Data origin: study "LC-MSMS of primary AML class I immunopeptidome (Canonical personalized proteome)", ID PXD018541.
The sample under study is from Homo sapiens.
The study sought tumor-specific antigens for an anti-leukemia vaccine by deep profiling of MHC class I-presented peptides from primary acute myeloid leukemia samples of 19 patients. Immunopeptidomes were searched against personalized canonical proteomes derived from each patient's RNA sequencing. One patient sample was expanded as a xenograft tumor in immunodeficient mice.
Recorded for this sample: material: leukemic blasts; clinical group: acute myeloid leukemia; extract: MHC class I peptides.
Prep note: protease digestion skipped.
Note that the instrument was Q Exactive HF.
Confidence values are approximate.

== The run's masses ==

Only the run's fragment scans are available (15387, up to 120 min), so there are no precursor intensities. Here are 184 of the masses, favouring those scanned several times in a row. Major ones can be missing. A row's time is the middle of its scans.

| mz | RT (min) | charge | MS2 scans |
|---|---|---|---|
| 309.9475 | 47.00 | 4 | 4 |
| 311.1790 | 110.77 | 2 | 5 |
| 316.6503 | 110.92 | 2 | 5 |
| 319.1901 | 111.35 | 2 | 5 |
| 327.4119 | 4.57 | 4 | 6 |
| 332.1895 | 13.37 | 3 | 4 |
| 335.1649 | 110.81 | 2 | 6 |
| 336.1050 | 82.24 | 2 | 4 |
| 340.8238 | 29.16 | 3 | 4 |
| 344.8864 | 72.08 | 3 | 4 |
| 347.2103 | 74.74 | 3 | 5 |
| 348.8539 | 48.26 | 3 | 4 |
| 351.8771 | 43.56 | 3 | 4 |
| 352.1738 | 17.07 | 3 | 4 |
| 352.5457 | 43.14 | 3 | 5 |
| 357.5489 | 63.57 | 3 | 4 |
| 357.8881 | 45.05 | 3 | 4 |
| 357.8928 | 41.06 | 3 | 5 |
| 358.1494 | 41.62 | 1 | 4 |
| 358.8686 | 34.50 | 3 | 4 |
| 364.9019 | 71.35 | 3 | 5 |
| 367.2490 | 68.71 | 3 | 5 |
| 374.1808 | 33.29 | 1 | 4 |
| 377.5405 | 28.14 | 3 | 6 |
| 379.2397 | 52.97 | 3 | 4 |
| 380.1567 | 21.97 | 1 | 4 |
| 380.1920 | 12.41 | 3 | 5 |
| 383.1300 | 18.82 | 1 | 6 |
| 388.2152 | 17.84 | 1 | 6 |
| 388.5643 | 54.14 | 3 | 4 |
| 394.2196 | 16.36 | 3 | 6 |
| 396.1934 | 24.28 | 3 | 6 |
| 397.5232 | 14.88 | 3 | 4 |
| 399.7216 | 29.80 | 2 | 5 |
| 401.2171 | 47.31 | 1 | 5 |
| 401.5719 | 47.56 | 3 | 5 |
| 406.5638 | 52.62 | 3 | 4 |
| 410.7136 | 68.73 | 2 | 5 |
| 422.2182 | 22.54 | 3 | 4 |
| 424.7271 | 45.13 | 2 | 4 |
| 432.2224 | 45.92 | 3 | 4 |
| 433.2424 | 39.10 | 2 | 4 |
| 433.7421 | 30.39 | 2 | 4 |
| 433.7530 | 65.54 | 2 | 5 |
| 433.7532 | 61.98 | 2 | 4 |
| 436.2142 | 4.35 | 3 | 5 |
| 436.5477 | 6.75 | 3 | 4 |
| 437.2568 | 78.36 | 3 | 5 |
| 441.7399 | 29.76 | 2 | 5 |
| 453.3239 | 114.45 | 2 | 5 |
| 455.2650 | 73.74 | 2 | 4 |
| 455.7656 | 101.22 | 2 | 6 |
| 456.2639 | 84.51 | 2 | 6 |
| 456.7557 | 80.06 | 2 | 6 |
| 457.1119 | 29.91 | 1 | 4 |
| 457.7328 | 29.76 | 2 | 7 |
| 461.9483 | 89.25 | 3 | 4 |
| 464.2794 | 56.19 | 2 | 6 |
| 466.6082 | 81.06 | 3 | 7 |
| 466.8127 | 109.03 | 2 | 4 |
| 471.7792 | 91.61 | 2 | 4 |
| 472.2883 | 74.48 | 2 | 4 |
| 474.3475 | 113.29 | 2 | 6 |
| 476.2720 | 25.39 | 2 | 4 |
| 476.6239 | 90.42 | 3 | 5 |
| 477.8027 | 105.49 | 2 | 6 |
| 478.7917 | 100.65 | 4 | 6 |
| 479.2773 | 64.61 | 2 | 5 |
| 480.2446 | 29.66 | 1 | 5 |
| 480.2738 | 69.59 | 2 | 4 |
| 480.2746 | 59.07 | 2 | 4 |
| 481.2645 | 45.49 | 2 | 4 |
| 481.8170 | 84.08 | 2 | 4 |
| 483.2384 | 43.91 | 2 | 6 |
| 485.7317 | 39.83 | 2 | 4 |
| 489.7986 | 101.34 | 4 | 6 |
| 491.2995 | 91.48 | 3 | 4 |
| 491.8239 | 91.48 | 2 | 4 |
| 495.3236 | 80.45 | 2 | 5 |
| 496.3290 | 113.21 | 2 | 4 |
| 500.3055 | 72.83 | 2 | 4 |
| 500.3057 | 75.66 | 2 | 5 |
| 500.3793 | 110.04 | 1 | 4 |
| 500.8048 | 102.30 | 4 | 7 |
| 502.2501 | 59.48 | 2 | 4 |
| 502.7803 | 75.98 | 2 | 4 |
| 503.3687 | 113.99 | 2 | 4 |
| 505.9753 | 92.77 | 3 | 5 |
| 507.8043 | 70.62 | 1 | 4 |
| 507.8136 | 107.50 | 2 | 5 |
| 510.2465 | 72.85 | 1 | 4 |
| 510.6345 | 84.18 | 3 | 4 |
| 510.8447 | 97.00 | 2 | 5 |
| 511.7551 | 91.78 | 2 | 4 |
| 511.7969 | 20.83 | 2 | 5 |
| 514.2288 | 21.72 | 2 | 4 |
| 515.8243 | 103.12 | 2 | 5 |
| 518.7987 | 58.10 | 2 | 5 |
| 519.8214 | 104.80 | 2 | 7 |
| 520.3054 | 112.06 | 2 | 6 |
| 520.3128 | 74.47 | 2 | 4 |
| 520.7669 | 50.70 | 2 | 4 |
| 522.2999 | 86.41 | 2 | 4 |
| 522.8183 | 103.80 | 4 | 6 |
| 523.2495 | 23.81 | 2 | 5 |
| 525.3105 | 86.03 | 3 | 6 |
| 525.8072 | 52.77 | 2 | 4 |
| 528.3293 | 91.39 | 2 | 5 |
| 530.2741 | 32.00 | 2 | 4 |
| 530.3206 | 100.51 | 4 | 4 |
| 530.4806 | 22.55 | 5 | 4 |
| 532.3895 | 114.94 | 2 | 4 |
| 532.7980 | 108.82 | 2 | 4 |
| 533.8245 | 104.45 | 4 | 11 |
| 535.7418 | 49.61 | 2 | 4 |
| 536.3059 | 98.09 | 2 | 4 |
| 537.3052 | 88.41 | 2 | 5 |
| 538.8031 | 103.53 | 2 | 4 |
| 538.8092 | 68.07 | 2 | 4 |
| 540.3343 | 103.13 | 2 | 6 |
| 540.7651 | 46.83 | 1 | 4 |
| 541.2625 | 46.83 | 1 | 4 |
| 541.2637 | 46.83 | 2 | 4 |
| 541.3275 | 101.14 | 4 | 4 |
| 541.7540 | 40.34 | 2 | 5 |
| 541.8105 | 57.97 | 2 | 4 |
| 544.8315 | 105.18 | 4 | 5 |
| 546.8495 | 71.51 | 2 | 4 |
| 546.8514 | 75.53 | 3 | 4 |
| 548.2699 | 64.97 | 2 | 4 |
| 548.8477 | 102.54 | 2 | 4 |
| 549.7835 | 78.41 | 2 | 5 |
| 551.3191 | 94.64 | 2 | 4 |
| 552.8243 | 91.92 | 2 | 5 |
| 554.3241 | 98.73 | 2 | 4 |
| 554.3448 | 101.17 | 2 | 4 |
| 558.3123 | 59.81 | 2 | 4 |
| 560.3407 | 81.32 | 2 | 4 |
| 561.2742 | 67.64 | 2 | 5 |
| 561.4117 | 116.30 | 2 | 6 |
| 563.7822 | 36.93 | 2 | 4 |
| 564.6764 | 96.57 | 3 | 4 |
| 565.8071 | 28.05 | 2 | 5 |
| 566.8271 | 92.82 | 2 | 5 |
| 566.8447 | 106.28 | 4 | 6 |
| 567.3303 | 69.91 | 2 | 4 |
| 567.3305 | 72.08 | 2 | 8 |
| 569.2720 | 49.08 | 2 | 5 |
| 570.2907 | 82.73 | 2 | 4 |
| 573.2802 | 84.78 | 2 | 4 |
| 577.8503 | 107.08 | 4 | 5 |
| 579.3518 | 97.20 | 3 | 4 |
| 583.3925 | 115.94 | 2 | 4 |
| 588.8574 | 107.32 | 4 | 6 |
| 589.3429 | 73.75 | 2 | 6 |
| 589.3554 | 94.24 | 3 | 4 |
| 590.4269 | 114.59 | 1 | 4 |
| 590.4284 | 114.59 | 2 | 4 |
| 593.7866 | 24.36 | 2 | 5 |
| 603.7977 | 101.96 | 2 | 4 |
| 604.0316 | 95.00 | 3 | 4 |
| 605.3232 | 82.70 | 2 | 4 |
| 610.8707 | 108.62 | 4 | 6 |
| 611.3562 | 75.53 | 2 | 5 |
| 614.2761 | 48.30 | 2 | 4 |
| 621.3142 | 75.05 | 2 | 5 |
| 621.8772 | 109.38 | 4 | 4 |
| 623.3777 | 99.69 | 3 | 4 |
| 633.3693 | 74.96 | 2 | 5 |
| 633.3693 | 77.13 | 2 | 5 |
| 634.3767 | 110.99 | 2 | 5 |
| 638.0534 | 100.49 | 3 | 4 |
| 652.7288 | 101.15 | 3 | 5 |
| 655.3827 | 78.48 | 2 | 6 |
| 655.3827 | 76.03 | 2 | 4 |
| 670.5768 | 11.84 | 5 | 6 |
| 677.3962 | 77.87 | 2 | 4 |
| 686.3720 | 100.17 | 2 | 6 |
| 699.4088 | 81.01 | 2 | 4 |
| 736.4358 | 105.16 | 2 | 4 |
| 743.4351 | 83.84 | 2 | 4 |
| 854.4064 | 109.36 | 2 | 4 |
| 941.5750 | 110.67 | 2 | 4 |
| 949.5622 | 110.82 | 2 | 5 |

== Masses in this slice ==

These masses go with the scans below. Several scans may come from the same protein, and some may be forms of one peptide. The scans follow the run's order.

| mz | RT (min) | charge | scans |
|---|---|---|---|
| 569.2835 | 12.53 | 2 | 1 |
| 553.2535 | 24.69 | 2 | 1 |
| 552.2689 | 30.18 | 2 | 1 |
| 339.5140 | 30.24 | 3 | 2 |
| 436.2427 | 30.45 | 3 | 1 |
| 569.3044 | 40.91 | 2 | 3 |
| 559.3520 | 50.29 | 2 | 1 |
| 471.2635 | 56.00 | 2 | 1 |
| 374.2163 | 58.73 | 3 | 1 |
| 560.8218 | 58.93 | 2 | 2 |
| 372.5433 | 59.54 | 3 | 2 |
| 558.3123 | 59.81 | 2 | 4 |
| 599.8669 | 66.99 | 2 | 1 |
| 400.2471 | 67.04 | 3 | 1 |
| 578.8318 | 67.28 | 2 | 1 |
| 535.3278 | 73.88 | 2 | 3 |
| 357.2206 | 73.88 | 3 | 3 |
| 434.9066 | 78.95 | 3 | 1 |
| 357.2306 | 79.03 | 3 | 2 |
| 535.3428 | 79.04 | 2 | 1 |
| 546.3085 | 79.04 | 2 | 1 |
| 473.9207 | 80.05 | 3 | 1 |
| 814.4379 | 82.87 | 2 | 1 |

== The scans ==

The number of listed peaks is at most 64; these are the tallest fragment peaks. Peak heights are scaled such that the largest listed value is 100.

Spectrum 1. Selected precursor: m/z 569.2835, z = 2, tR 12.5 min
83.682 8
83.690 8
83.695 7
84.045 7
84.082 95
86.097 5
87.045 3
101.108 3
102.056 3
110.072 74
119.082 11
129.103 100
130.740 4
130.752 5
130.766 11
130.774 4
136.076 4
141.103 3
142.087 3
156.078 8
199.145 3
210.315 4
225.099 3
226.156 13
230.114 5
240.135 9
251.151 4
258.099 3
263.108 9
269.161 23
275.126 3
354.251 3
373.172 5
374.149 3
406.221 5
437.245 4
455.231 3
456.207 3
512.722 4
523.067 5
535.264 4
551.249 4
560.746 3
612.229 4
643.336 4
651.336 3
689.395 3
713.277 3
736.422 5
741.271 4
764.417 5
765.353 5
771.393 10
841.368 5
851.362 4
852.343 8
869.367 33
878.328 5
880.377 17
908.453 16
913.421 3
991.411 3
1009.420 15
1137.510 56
Candidate peptides:
1) TQHQRIHSM, probability 99%
Protein: Zinc finger protein 302 (ZNF302, Q9NR11)
Fragment ions:
374.149	y3+
643.336	y5+
771.393	y6+
908.453	y7+
230.114	b2+
651.336	b5+
764.417	b6+
736.422	a6+
84.045	Q-NH3 immonium
86.097	L/I immonium
110.072	H immonium
Another precursor seems to contribute: KEDTEEHHL, 2+, precursor 569.26. Ions: y2+ 269.161, b3+ 373.172, y3+ 406.221, y4+ 535.264, y6+ 765.353, b7+ 869.367, y7+ 880.377, y8+ 1009.420

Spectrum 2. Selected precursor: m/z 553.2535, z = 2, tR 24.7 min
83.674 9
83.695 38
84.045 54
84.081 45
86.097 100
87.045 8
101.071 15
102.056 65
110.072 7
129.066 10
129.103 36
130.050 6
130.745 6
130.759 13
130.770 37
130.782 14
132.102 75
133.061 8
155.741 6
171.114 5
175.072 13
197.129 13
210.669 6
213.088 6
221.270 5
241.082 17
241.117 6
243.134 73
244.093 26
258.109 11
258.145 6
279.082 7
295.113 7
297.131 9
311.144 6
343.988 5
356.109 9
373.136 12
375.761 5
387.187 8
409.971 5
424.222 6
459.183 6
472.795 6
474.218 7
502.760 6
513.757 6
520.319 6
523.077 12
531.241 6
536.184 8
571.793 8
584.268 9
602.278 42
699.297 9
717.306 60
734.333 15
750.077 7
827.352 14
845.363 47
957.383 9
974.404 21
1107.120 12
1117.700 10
Candidate peptides:
1) KEESGADQEL, probability 99%
Protein: NFX1-type zinc finger-containing protein 1 (ZNFX1, Q9P2E3)
Fragment ions:
132.102	y1+
258.145	b2+
387.187	b3+
474.218	b4+
531.241	b5+
602.278	b6+
717.306	b7+
845.363	b8+
974.404	b9+
243.134	y2-H2O+
241.117	b2-NH3+
584.268	b6-H2O+
699.297	b7-H2O+
827.352	b8-H2O+
957.383	b9-NH3+
129.066	internal GA
244.093	internal DQ
258.109	internal QE
373.136	internal DQE
84.045	E-H2O immonium
84.081	K-NH3 immonium
86.097	L/I immonium
101.071	Q immonium
102.056	E immonium

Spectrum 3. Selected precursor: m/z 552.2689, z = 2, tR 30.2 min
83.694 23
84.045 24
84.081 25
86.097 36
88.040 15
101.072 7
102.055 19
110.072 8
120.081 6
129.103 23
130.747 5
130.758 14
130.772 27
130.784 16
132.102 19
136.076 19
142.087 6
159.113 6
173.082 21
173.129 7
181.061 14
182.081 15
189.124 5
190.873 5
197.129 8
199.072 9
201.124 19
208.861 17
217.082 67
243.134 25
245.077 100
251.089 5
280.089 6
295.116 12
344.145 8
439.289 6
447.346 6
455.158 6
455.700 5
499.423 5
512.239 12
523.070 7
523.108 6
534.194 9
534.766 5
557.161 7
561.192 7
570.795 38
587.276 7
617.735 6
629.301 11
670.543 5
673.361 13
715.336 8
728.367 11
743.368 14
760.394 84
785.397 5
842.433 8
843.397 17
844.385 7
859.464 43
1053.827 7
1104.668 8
Candidate peptides:
1) DEVSRQQEL, probability 99%
Protein: PSME3-interacting protein (PSME3IP1, Q9GZU8)
Fragment ions:
132.102	y1+
673.361	y5+
760.394	y6+
859.464	y7+
245.077	b2+
344.145	b3+
587.276	b5+
715.336	b6+
843.397	b7+
243.134	y2-H2O+
743.368	y6-NH3+
842.433	y7-NH3+
88.040	a1+
217.082	a2+
84.045	E-H2O immonium
86.097	L/I immonium
101.072	Q immonium
102.055	E immonium

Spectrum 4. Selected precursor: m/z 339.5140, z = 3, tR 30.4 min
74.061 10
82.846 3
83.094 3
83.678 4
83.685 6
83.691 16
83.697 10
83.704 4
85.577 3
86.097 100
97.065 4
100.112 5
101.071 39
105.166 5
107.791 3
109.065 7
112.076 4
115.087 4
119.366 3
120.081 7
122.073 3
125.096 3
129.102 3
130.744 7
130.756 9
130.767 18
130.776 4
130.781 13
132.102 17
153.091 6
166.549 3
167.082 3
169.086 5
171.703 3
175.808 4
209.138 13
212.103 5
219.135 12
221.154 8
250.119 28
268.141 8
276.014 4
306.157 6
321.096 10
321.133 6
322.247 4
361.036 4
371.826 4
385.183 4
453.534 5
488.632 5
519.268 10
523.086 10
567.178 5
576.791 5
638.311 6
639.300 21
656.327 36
Candidate peptides: no confident match

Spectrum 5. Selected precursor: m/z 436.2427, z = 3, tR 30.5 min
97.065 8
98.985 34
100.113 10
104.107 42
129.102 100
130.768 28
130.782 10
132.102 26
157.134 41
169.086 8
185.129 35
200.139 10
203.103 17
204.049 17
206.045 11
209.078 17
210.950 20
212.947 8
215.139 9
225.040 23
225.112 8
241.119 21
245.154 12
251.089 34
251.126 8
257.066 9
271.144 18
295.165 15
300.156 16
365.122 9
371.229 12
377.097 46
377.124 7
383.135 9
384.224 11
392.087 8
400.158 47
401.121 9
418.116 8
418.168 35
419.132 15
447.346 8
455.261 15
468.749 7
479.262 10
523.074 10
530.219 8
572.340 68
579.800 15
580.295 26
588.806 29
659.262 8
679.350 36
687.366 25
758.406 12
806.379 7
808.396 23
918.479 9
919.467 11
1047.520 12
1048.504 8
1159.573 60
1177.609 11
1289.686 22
Candidate peptides:
1) KELKEYRNNL, probability 90%
Protein: PSME3-interacting protein (PSME3IP1, Q9GZU8)
Fragment ions:
132.102	y1+
679.350	y5+
808.396	y6+
468.749	y7++
371.229	b3+
918.479	y7-H2O+
919.467	y7-NH3+
241.119	b2-NH3+
579.800	b9-NH3++

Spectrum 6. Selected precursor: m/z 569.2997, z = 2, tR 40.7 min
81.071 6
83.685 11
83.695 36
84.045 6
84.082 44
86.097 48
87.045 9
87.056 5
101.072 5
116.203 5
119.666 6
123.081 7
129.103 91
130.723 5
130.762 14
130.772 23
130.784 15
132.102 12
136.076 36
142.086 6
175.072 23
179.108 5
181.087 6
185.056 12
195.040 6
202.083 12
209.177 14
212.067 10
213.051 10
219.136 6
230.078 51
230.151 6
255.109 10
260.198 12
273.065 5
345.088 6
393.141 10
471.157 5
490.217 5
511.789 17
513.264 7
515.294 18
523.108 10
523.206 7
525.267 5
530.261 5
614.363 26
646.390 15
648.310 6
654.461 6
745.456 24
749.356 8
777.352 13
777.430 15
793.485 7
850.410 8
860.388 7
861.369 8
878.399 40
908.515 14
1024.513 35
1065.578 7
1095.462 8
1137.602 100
Candidate peptides:
1) DNYVRETKL, probability 99%
Protein: DDB1- and CUL4-associated factor 13 (DCAF13, Q9NV06)
Fragment ions:
132.102	y1+
260.198	y2+
646.390	y5+
745.456	y6+
908.515	y7+
511.789	y8++
230.078	b2+
393.141	b3+
648.310	b5+
777.352	b6+
878.399	b7+
212.067	b2-H2O+
213.051	b2-NH3+
860.388	b7-H2O+
861.369	b7-NH3+
202.083	a2+
749.356	a6+
850.410	a7+
515.294	internal RETK
84.045	E-H2O immonium
84.082	K-NH3 immonium
86.097	L/I immonium
87.056	N immonium
136.076	Y immonium

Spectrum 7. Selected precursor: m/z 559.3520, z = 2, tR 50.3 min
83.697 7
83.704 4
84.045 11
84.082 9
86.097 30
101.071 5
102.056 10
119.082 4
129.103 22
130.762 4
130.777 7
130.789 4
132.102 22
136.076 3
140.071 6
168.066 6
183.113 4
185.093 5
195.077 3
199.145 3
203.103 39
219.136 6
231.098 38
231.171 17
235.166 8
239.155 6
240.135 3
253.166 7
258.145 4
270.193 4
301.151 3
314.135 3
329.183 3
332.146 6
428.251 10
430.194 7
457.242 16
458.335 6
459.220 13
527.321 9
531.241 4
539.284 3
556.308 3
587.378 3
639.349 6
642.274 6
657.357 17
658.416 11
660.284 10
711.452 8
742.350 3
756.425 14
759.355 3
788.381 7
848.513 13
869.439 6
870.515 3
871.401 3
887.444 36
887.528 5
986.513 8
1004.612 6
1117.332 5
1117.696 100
Candidate peptides:
1) LRHPRINVL, probability 99%
Protein: NFX1-type zinc finger-containing protein 1 (ZNFX1, Q9P2E3)
Fragment ions:
132.102	y1+
231.171	y2+
711.452	y6+
848.513	y7+
1004.612	y8+
270.193	b2+
887.528	b7+
253.166	b2-NH3+
870.515	b7-NH3+
1117.696	precursor+
86.097	L/I immonium
Another precursor seems to contribute: TETQAEKVVL, 2+, precursor 559.31. Ions: b2+ 231.098, b3+ 332.146, y4+ 458.335, b5+ 531.241, y5+ 587.378, y6+ 658.416, b6+ 660.284, b7+ 788.381, b8+ 887.444, b9+ 986.513

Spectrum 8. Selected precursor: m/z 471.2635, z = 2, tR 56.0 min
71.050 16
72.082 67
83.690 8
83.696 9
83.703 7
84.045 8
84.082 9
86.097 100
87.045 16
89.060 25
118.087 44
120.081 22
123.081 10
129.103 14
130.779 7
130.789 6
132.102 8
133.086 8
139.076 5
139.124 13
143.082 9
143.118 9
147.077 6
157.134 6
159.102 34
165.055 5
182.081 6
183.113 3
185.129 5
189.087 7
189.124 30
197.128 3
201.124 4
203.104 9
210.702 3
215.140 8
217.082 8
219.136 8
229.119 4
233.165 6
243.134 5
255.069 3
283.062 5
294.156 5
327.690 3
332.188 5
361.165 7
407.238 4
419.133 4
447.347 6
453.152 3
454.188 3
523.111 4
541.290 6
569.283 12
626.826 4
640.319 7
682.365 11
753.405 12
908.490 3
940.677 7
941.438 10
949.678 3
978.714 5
Candidate peptides:
1) FQHGVIAAV, probability 65%
Protein: Proteasome subunit beta type-8 (PSMB8, P28062), if the peptide is right
Fragment ions:
118.087	y1+
189.124	y2+
569.283	b5+
682.365	b6+
753.405	b7+
541.290	a5+
143.082	internal AA
157.134	internal IA-CO
185.129	internal IA
294.156	internal HGV
407.238	internal HGVI
72.082	V immonium
84.045	Q-NH3 immonium
86.097	L/I immonium
120.081	F immonium

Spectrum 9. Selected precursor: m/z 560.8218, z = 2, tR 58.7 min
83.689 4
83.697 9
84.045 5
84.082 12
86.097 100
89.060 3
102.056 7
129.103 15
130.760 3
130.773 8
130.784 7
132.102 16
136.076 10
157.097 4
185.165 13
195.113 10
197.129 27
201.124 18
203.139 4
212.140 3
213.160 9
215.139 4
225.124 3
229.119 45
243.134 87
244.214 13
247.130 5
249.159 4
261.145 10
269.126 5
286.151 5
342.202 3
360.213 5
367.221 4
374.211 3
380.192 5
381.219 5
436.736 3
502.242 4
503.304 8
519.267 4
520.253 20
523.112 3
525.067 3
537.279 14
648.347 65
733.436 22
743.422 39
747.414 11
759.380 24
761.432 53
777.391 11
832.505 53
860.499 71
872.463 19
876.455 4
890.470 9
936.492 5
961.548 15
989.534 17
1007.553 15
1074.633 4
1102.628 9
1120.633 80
Candidate peptides:
1) ERYAKIVEI, probability 99%
Protein: Sodium/potassium-transporting ATPase subunit alpha-1 (ATP1A1, P05023)
Fragment ions:
132.102	y1+
261.145	y2+
360.213	y3+
286.151	b2+
520.253	b4+
648.347	b5+
761.432	b6+
381.219	b6++
860.499	b7+
989.534	b8+
243.134	y2-H2O+
342.202	y3-H2O+
269.126	b2-NH3+
502.242	b4-H2O+
743.422	b6-H2O+
102.056	a1+
733.436	a6+
832.505	a7+
961.548	a8+
1120.633	precursor+
185.165	internal IV-CO
201.124	internal VE-CO
213.160	internal IV
229.119	internal VE
84.045	E-H2O immonium
84.082	K-NH3 immonium
86.097	L/I immonium
136.076	Y immonium

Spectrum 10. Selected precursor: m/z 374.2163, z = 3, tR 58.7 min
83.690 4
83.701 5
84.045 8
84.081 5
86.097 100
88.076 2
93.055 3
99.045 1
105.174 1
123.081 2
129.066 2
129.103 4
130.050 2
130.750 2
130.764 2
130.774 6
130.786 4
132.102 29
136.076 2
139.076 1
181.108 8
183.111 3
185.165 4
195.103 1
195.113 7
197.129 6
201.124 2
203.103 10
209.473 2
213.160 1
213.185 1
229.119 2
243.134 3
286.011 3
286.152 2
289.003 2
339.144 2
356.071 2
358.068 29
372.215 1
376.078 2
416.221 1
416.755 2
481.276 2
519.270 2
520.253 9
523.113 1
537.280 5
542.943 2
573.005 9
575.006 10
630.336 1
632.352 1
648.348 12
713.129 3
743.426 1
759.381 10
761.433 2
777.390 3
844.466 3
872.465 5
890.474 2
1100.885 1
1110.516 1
Same neutral mass as scan 9, in a different charge state and at about the same time. Shared peaks include scan 9's b2+, b4+, b5+, b6+ and y1+.
Candidate peptides:
1) ERYAKIVEI, probability 95%
Protein: Sodium/potassium-transporting ATPase subunit alpha-1 (ATP1A1, P05023)
Fragment ions:
132.102	y1+
286.152	b2+
520.253	b4+
648.348	b5+
761.433	b6+
243.134	y2-H2O+
630.336	b5-H2O+
743.426	b6-H2O+
372.215	b6-H2O++
185.165	internal IV-CO
201.124	internal VE-CO
213.160	internal IV
229.119	internal VE
84.045	E-H2O immonium
84.081	K-NH3 immonium
86.097	L/I immonium
136.076	Y immonium

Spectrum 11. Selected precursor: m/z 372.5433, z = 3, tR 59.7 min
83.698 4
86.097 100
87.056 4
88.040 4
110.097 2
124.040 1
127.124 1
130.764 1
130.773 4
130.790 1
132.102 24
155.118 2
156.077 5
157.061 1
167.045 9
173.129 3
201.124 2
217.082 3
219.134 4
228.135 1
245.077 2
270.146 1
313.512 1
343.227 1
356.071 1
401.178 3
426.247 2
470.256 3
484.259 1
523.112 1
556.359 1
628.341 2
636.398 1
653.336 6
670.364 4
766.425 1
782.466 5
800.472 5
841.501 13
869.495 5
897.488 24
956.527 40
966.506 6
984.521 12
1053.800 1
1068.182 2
Candidate peptides:
1) DERLRINSL, probability 98%
Protein: Small ribosomal subunit protein uS14m (MRPS14, O60783)
Fragment ions:
132.102	y1+
219.134	y2+
245.077	b2+
401.178	b3+
670.364	b5+
897.488	b7+
984.521	b8+
201.124	y2-H2O+
653.336	b5-NH3+
766.425	b6-NH3+
966.506	b8-H2O+
88.040	a1+
217.082	a2+
869.495	a7+
956.527	a8+
228.135	internal IN
86.097	L/I immonium
87.056	N immonium

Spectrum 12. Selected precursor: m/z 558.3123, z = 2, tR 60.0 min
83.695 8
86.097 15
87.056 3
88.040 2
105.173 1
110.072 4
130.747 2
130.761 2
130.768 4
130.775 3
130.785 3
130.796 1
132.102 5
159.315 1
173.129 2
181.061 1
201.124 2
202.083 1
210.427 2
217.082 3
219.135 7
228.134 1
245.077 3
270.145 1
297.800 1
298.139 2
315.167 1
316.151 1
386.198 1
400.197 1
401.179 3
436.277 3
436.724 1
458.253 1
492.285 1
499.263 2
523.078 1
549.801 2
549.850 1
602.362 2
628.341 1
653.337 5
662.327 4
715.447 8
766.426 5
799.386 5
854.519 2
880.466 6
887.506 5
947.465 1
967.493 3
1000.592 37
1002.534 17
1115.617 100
Same neutral mass as scan 11, at another charge and at about the same time. Shared peaks include that scan's b2+, b3+, y1+ and y2+.
Candidate peptides:
1) DERLRINSL, probability 99%
Protein: Small ribosomal subunit protein uS14m (MRPS14, O60783)
Fragment ions:
132.102	y1+
219.135	y2+
602.362	y5+
715.447	y6+
436.277	y7++
1000.592	y8+
245.077	b2+
401.179	b3+
201.124	y2-H2O+
315.167	y3-H2O+
316.151	y3-NH3+
854.519	y7-NH3+
492.285	y8-NH3++
653.337	b5-NH3+
766.426	b6-NH3+
880.466	b7-NH3+
967.493	b8-NH3+
88.040	a1+
217.082	a2+
549.801	precursor-NH3++
1115.617	precursor+
86.097	L/I immonium
87.056	N immonium

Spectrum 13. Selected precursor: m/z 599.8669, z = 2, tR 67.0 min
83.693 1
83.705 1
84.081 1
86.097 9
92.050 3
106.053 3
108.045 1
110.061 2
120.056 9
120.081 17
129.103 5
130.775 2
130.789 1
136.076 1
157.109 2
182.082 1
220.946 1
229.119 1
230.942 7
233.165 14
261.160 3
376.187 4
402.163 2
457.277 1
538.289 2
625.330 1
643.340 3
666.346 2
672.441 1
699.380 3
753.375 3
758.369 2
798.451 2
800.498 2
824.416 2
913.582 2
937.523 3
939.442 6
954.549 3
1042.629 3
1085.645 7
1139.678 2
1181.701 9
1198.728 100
Candidate peptides:
1) REIQTAVRLL, probability 90%
Protein: Histone H2B type 1-H (H2BC9, Q93079) (or a close relative)
Fragment ions:
672.441	y6+
800.498	y7+
913.582	y8+
1042.629	y9+
699.380	b6+
798.451	b7+
954.549	b8+
937.523	b8-NH3+
1198.728	precursor+
86.097	L/I immonium
Another precursor seems to contribute: FLDASGAKLDY, 2+, precursor 600.30. Ions: y1+ 182.082, b2+ 261.160, b3+ 376.187, y4+ 538.289, y6+ 666.346, y7+ 753.375, y8+ 824.416, y9+ 939.442

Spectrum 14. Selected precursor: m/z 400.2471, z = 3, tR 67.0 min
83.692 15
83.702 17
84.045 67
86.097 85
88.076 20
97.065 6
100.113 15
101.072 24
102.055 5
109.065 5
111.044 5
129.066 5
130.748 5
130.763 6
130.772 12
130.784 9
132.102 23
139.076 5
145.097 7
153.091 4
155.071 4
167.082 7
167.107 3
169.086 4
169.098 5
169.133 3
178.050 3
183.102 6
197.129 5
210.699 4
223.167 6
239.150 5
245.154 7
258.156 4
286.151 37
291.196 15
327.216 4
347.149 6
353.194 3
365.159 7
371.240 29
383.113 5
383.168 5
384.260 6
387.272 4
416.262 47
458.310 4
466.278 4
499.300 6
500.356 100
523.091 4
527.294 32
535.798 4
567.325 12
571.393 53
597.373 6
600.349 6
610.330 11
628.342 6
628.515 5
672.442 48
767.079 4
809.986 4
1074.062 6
Candidate peptides:
1) REIQTAVRLL, probability 99%
Protein: Histone H2B type 1-H (H2BC9, Q93079) (or a close relative)
Fragment ions:
132.102	y1+
500.356	y4+
571.393	y5+
672.442	y6+
286.151	b2+
527.294	b4+
628.342	b5+
384.260	y3-NH3+
610.330	b5-H2O+
258.156	a2+
371.240	a3+
499.300	a4+
600.349	a5+
327.216	internal AVR
84.045	E-H2O immonium
86.097	L/I immonium
101.072	Q immonium
102.055	E immonium

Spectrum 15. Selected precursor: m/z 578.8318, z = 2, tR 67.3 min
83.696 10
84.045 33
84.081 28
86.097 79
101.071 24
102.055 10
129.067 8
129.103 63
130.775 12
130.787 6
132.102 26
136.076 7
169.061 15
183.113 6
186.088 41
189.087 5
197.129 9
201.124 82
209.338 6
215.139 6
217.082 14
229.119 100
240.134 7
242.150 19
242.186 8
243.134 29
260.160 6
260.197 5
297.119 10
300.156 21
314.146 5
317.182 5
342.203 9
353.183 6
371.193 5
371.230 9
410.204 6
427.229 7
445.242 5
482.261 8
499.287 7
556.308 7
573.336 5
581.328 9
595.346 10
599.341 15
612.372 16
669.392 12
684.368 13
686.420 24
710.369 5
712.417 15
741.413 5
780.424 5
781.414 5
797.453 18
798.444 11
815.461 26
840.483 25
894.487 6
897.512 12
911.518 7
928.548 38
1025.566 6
Candidate peptides:
1) VEIKELQGQL, probability 98%
Protein: Intraflagellar transport protein 74 homolog (IFT74, Q96LB3)
Fragment ions:
132.102	y1+
260.160	y2+
317.182	y3+
445.242	y4+
815.461	y7+
928.548	y8+
229.119	b2+
342.203	b3+
599.341	b5+
712.417	b6+
840.483	b7+
897.512	b8+
1025.566	b9+
242.150	y2-H2O+
243.134	y2-NH3+
300.156	y3-NH3+
427.229	y4-H2O+
797.453	y7-H2O+
798.444	y7-NH3+
911.518	y8-NH3+
581.328	b5-H2O+
201.124	a2+
186.088	internal QG
242.186	internal IK
314.146	internal QGQ
353.183	internal ELQ-H2O
371.193	internal ELQ
371.230	internal EIK
499.287	internal KELQ
84.045	E-H2O immonium
84.081	K-NH3 immonium
86.097	L/I immonium
101.071	Q immonium
102.055	E immonium

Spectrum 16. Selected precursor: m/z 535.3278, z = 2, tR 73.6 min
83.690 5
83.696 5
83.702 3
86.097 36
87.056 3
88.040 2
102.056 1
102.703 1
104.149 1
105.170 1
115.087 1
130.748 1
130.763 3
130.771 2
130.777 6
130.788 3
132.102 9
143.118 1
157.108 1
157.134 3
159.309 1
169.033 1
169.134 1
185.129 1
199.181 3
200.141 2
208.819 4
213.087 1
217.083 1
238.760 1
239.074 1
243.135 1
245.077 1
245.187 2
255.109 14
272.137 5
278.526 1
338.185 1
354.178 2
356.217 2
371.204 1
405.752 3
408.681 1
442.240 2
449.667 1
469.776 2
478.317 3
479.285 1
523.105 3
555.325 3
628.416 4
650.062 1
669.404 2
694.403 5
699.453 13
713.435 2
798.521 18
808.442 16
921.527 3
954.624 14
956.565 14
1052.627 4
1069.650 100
Candidate peptides:
1) DRVALRNLL, probability 99%
Protein: HLA class I histocompatibility antigen, alpha chain F (HLA-F, P30511)
Fragment ions:
132.102	y1+
245.187	y2+
628.416	y5+
699.453	y6+
798.521	y7+
954.624	y8+
272.137	b2+
371.204	b3+
442.240	b4+
555.325	b5+
356.217	b6++
469.776	b8++
255.109	b2-NH3+
354.178	b3-NH3+
694.403	b6-NH3+
808.442	b7-NH3+
921.527	b8-NH3+
88.040	a1+
1069.650	precursor+
157.134	internal AL-CO
185.129	internal AL
86.097	L/I immonium
87.056	N immonium

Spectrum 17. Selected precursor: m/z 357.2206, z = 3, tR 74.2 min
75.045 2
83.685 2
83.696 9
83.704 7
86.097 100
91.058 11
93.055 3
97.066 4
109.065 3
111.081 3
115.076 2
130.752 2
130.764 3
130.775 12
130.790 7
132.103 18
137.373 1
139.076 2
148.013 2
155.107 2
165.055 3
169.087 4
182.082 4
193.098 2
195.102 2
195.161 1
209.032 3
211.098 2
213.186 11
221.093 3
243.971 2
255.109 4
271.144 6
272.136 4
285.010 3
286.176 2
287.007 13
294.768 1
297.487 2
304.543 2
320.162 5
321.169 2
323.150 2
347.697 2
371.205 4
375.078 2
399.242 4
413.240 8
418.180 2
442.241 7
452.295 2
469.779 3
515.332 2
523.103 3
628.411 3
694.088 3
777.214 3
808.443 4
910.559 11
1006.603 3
The same neutral mass as scan 16, at another charge. Shared peaks include that scan's b2+, b3+, b4+, b8++, y1+ and y5+.
Candidate peptides:
1) DRVALRNLL, probability 99%
Protein: HLA class I histocompatibility antigen, alpha chain F (HLA-F, P30511)
Fragment ions:
132.103	y1+
515.332	y4+
628.411	y5+
272.136	b2+
371.205	b3+
442.241	b4+
413.240	b7++
469.779	b8++
255.109	b2-NH3+
808.443	b7-NH3+
86.097	L/I immonium

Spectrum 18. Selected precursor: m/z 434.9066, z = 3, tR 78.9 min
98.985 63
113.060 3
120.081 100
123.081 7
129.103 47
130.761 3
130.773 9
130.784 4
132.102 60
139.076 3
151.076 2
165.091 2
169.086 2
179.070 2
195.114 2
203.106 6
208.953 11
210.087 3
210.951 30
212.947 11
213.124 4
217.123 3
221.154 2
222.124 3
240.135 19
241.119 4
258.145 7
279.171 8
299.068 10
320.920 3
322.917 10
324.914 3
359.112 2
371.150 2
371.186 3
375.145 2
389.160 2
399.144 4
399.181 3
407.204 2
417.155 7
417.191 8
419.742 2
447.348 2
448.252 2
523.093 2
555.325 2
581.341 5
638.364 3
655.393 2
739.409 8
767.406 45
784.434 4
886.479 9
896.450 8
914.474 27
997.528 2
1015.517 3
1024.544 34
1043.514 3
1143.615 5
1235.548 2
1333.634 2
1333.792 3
Candidate peptides:
1) KEPDRIVGEFL, probability 99%
Protein: Squalene monooxygenase (SQLE, Q14534)
Fragment ions:
132.102	y1+
279.171	y2+
258.145	b2+
739.409	b6+
419.742	b7++
448.252	b8++
1024.544	b9+
240.135	b2-H2O+
241.119	b2-NH3+
581.341	internal PDRIV
638.364	internal PDRIVG
120.081	F immonium

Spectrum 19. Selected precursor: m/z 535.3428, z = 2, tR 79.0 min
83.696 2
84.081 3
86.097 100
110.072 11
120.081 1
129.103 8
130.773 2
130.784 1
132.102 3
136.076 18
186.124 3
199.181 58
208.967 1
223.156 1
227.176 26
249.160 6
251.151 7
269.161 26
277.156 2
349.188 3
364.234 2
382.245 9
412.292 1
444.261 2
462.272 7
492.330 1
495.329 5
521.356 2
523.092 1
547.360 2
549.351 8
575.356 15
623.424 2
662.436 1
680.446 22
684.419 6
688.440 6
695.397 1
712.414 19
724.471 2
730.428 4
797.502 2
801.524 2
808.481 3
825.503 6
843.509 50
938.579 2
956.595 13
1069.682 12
Candidate peptides:
1) ILYGKIIHL, probability 99%
Protein: Chromosome transmission fidelity protein 8 homolog (CHTF8, P0CG13)
Fragment ions:
132.102	y1+
269.161	y2+
382.245	y3+
495.329	y4+
623.424	y5+
680.446	y6+
843.509	y7+
956.595	y8+
227.176	b2+
575.356	b5+
688.440	b6+
801.524	b7+
938.579	b8+
251.151	y2-H2O+
364.234	y3-H2O+
199.181	a2+
547.360	a5+
1069.682	precursor+
186.124	internal GK
249.160	internal LY-CO
277.156	internal LY
349.188	internal YGK
412.292	internal GKII
462.272	internal LYGK
492.330	internal KIIH
84.081	K-NH3 immonium
86.097	L/I immonium
110.072	H immonium
136.076	Y immonium

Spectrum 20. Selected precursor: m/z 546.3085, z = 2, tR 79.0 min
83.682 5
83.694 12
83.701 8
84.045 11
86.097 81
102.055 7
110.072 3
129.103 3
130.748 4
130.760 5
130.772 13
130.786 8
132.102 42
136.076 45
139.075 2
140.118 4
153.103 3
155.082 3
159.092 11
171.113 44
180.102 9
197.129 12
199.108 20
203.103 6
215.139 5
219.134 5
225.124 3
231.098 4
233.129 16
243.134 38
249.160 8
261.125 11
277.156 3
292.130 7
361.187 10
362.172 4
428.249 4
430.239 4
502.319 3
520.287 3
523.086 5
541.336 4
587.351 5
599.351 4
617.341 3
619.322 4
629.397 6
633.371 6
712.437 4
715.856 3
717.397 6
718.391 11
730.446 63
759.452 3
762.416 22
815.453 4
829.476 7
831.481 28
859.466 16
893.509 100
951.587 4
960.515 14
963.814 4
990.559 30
Candidate peptides:
1) TPYTRVLEL, probability 99%
Protein: Myocardial zonula adherens protein (MYZAP, P0CAP1)
Fragment ions:
132.102	y1+
629.397	y5+
730.446	y6+
893.509	y7+
990.559	y8+
199.108	b2+
362.172	b3+
619.322	b5+
718.391	b6+
831.481	b7+
960.515	b8+
243.134	y2-H2O+
712.437	y6-H2O+
171.113	a2+
233.129	internal PY-CO
261.125	internal PY
520.287	internal YTRV
617.341	internal PYTRV
84.045	E-H2O immonium
86.097	L/I immonium
102.055	E immonium
136.076	Y immonium

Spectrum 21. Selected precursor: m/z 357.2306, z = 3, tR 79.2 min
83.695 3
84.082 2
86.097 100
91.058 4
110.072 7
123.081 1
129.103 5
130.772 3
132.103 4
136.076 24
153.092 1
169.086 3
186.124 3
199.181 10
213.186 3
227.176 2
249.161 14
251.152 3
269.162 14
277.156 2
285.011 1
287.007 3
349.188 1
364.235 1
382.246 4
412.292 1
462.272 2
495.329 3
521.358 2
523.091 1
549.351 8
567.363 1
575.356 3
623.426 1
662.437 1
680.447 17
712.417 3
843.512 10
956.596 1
Same neutral mass as scan 19, in a different charge state and at about the same time. Shared peaks include that scan's y1+, y2+, y3+, y4+, y5+, y6+, y7+ and y8+.
Candidate peptides:
1) ILYGKIIHL, probability 99%
Protein: Chromosome transmission fidelity protein 8 homolog (CHTF8, P0CG13)
Fragment ions:
132.103	y1+
269.162	y2+
382.246	y3+
495.329	y4+
623.426	y5+
680.447	y6+
843.512	y7+
956.596	y8+
227.176	b2+
575.356	b5+
251.152	y2-H2O+
364.235	y3-H2O+
199.181	a2+
186.124	internal GK
249.161	internal LY-CO
277.156	internal LY
349.188	internal YGK
412.292	internal GKII
462.272	internal LYGK
84.082	K-NH3 immonium
86.097	L/I immonium
110.072	H immonium
136.076	Y immonium

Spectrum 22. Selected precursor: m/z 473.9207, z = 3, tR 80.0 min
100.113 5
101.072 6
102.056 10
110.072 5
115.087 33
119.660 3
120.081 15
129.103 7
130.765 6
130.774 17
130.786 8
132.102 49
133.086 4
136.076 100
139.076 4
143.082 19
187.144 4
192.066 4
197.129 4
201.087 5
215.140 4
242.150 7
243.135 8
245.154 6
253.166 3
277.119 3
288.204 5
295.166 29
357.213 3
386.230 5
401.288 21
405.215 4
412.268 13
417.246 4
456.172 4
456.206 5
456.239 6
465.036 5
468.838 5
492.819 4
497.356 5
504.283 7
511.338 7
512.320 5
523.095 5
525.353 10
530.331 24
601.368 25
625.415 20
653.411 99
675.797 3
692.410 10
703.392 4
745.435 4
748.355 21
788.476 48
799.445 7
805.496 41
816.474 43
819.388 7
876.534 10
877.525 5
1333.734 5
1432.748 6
Candidate peptides:
1) KEVFEDAAEIRL, probability 99%
Protein: Nucleolin (NCL, P19338)
Fragment ions:
132.102	y1+
288.204	y2+
401.288	y3+
530.331	y4+
601.368	y5+
357.213	b3+
504.283	b4+
748.355	b6+
819.388	b7+
512.320	y4-H2O+
102.056	E immonium
120.081	F immonium

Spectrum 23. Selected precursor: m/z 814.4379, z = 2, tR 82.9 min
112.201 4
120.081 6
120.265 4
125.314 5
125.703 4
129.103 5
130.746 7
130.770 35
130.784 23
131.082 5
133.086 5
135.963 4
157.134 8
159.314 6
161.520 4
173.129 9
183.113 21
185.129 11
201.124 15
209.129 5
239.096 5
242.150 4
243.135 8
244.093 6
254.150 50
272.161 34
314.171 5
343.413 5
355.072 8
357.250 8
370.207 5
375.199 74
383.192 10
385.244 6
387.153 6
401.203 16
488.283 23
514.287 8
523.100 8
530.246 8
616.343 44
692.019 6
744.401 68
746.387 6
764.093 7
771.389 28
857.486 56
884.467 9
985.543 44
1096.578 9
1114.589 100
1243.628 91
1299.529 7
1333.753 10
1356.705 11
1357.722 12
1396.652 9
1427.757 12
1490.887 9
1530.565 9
Candidate peptides:
1) ISALEEQLQQIRAE, probability 99%
Protein: Keratin, type I cytoskeletal 10 (KRT10, P13645) (or a close relative), a common contaminant
Fragment ions:
375.199	y3+
488.283	y4+
616.343	y5+
744.401	y6+
857.486	y7+
985.543	y8+
1114.589	y9+
1243.628	y10+
1356.705	y11+
1427.757	y12+
201.124	b2+
272.161	b3+
385.244	b4+
514.287	b5+
771.389	b7+
884.467	b8+
1096.578	y9-H2O+
183.113	b2-H2O+
254.150	b3-H2O+
173.129	a2+
357.250	a4+
157.134	internal AL-CO
185.129	internal AL
242.150	internal QL
243.135	internal LE
314.171	internal ALE
370.207	internal QLQ
387.153	internal EEQ
401.203	internal SALE

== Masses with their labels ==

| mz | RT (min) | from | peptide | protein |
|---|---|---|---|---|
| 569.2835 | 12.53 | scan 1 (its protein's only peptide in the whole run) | TQHQRIHSM | ZNF302 (rests on one peptide) |
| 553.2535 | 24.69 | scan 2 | KEESGADQEL | ZNFX1 |
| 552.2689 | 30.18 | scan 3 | DEVSRQQEL | PSME3IP1 |
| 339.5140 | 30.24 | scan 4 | unassigned | - |
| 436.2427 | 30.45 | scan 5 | KELKEYRNNL | PSME3IP1 |
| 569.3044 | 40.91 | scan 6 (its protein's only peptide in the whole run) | DNYVRETKL | DCAF13 (rests on one peptide) |
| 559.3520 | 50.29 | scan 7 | LRHPRINVL | ZNFX1 |
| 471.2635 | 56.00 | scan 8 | FQHGVIAAV (uncertain) | PSMB8, if the peptide is right |
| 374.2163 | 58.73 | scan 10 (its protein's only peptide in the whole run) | ERYAKIVEI | ATP1A1 (rests on one peptide) |
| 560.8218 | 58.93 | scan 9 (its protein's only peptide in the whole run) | ERYAKIVEI | ATP1A1 (rests on one peptide) |
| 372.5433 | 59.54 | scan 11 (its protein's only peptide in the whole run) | DERLRINSL | MRPS14 (rests on one peptide) |
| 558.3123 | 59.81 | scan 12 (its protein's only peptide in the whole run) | DERLRINSL | MRPS14 (rests on one peptide) |
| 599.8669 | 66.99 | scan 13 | REIQTAVRLL | H2BC9 (or a close relative) |
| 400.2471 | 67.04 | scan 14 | REIQTAVRLL | H2BC9 (or a close relative) |
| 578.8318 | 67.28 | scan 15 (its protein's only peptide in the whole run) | VEIKELQGQL | IFT74 (rests on one peptide) |
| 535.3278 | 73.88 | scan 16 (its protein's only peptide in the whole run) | DRVALRNLL | HLA-F (rests on one peptide) |
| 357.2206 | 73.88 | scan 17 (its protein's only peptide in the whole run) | DRVALRNLL | HLA-F (rests on one peptide) |
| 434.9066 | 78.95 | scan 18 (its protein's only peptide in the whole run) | KEPDRIVGEFL | SQLE (rests on one peptide) |
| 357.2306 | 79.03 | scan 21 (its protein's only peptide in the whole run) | ILYGKIIHL | CHTF8 (rests on one peptide) |
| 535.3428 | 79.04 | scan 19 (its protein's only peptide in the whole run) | ILYGKIIHL | CHTF8 (rests on one peptide) |
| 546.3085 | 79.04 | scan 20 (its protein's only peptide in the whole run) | TPYTRVLEL | MYZAP (rests on one peptide) |
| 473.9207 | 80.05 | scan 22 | KEVFEDAAEIRL | NCL |
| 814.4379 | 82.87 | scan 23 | ISALEEQLQQIRAE | KRT10 (or a close relative), a contaminant |

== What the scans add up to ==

- Scans 2 and 7: 2 peptides of NFX1-type zinc finger-containing protein 1 (ZNFX1, Q9P2E3). These scans cover residues 577-585 and 851-860 of its 1918 residues.
- Scans 3 and 5: 2 peptides of PSME3-interacting protein (PSME3IP1, Q9GZU8). These scans cover residues 91-99 and 110-119 of its 254 residues.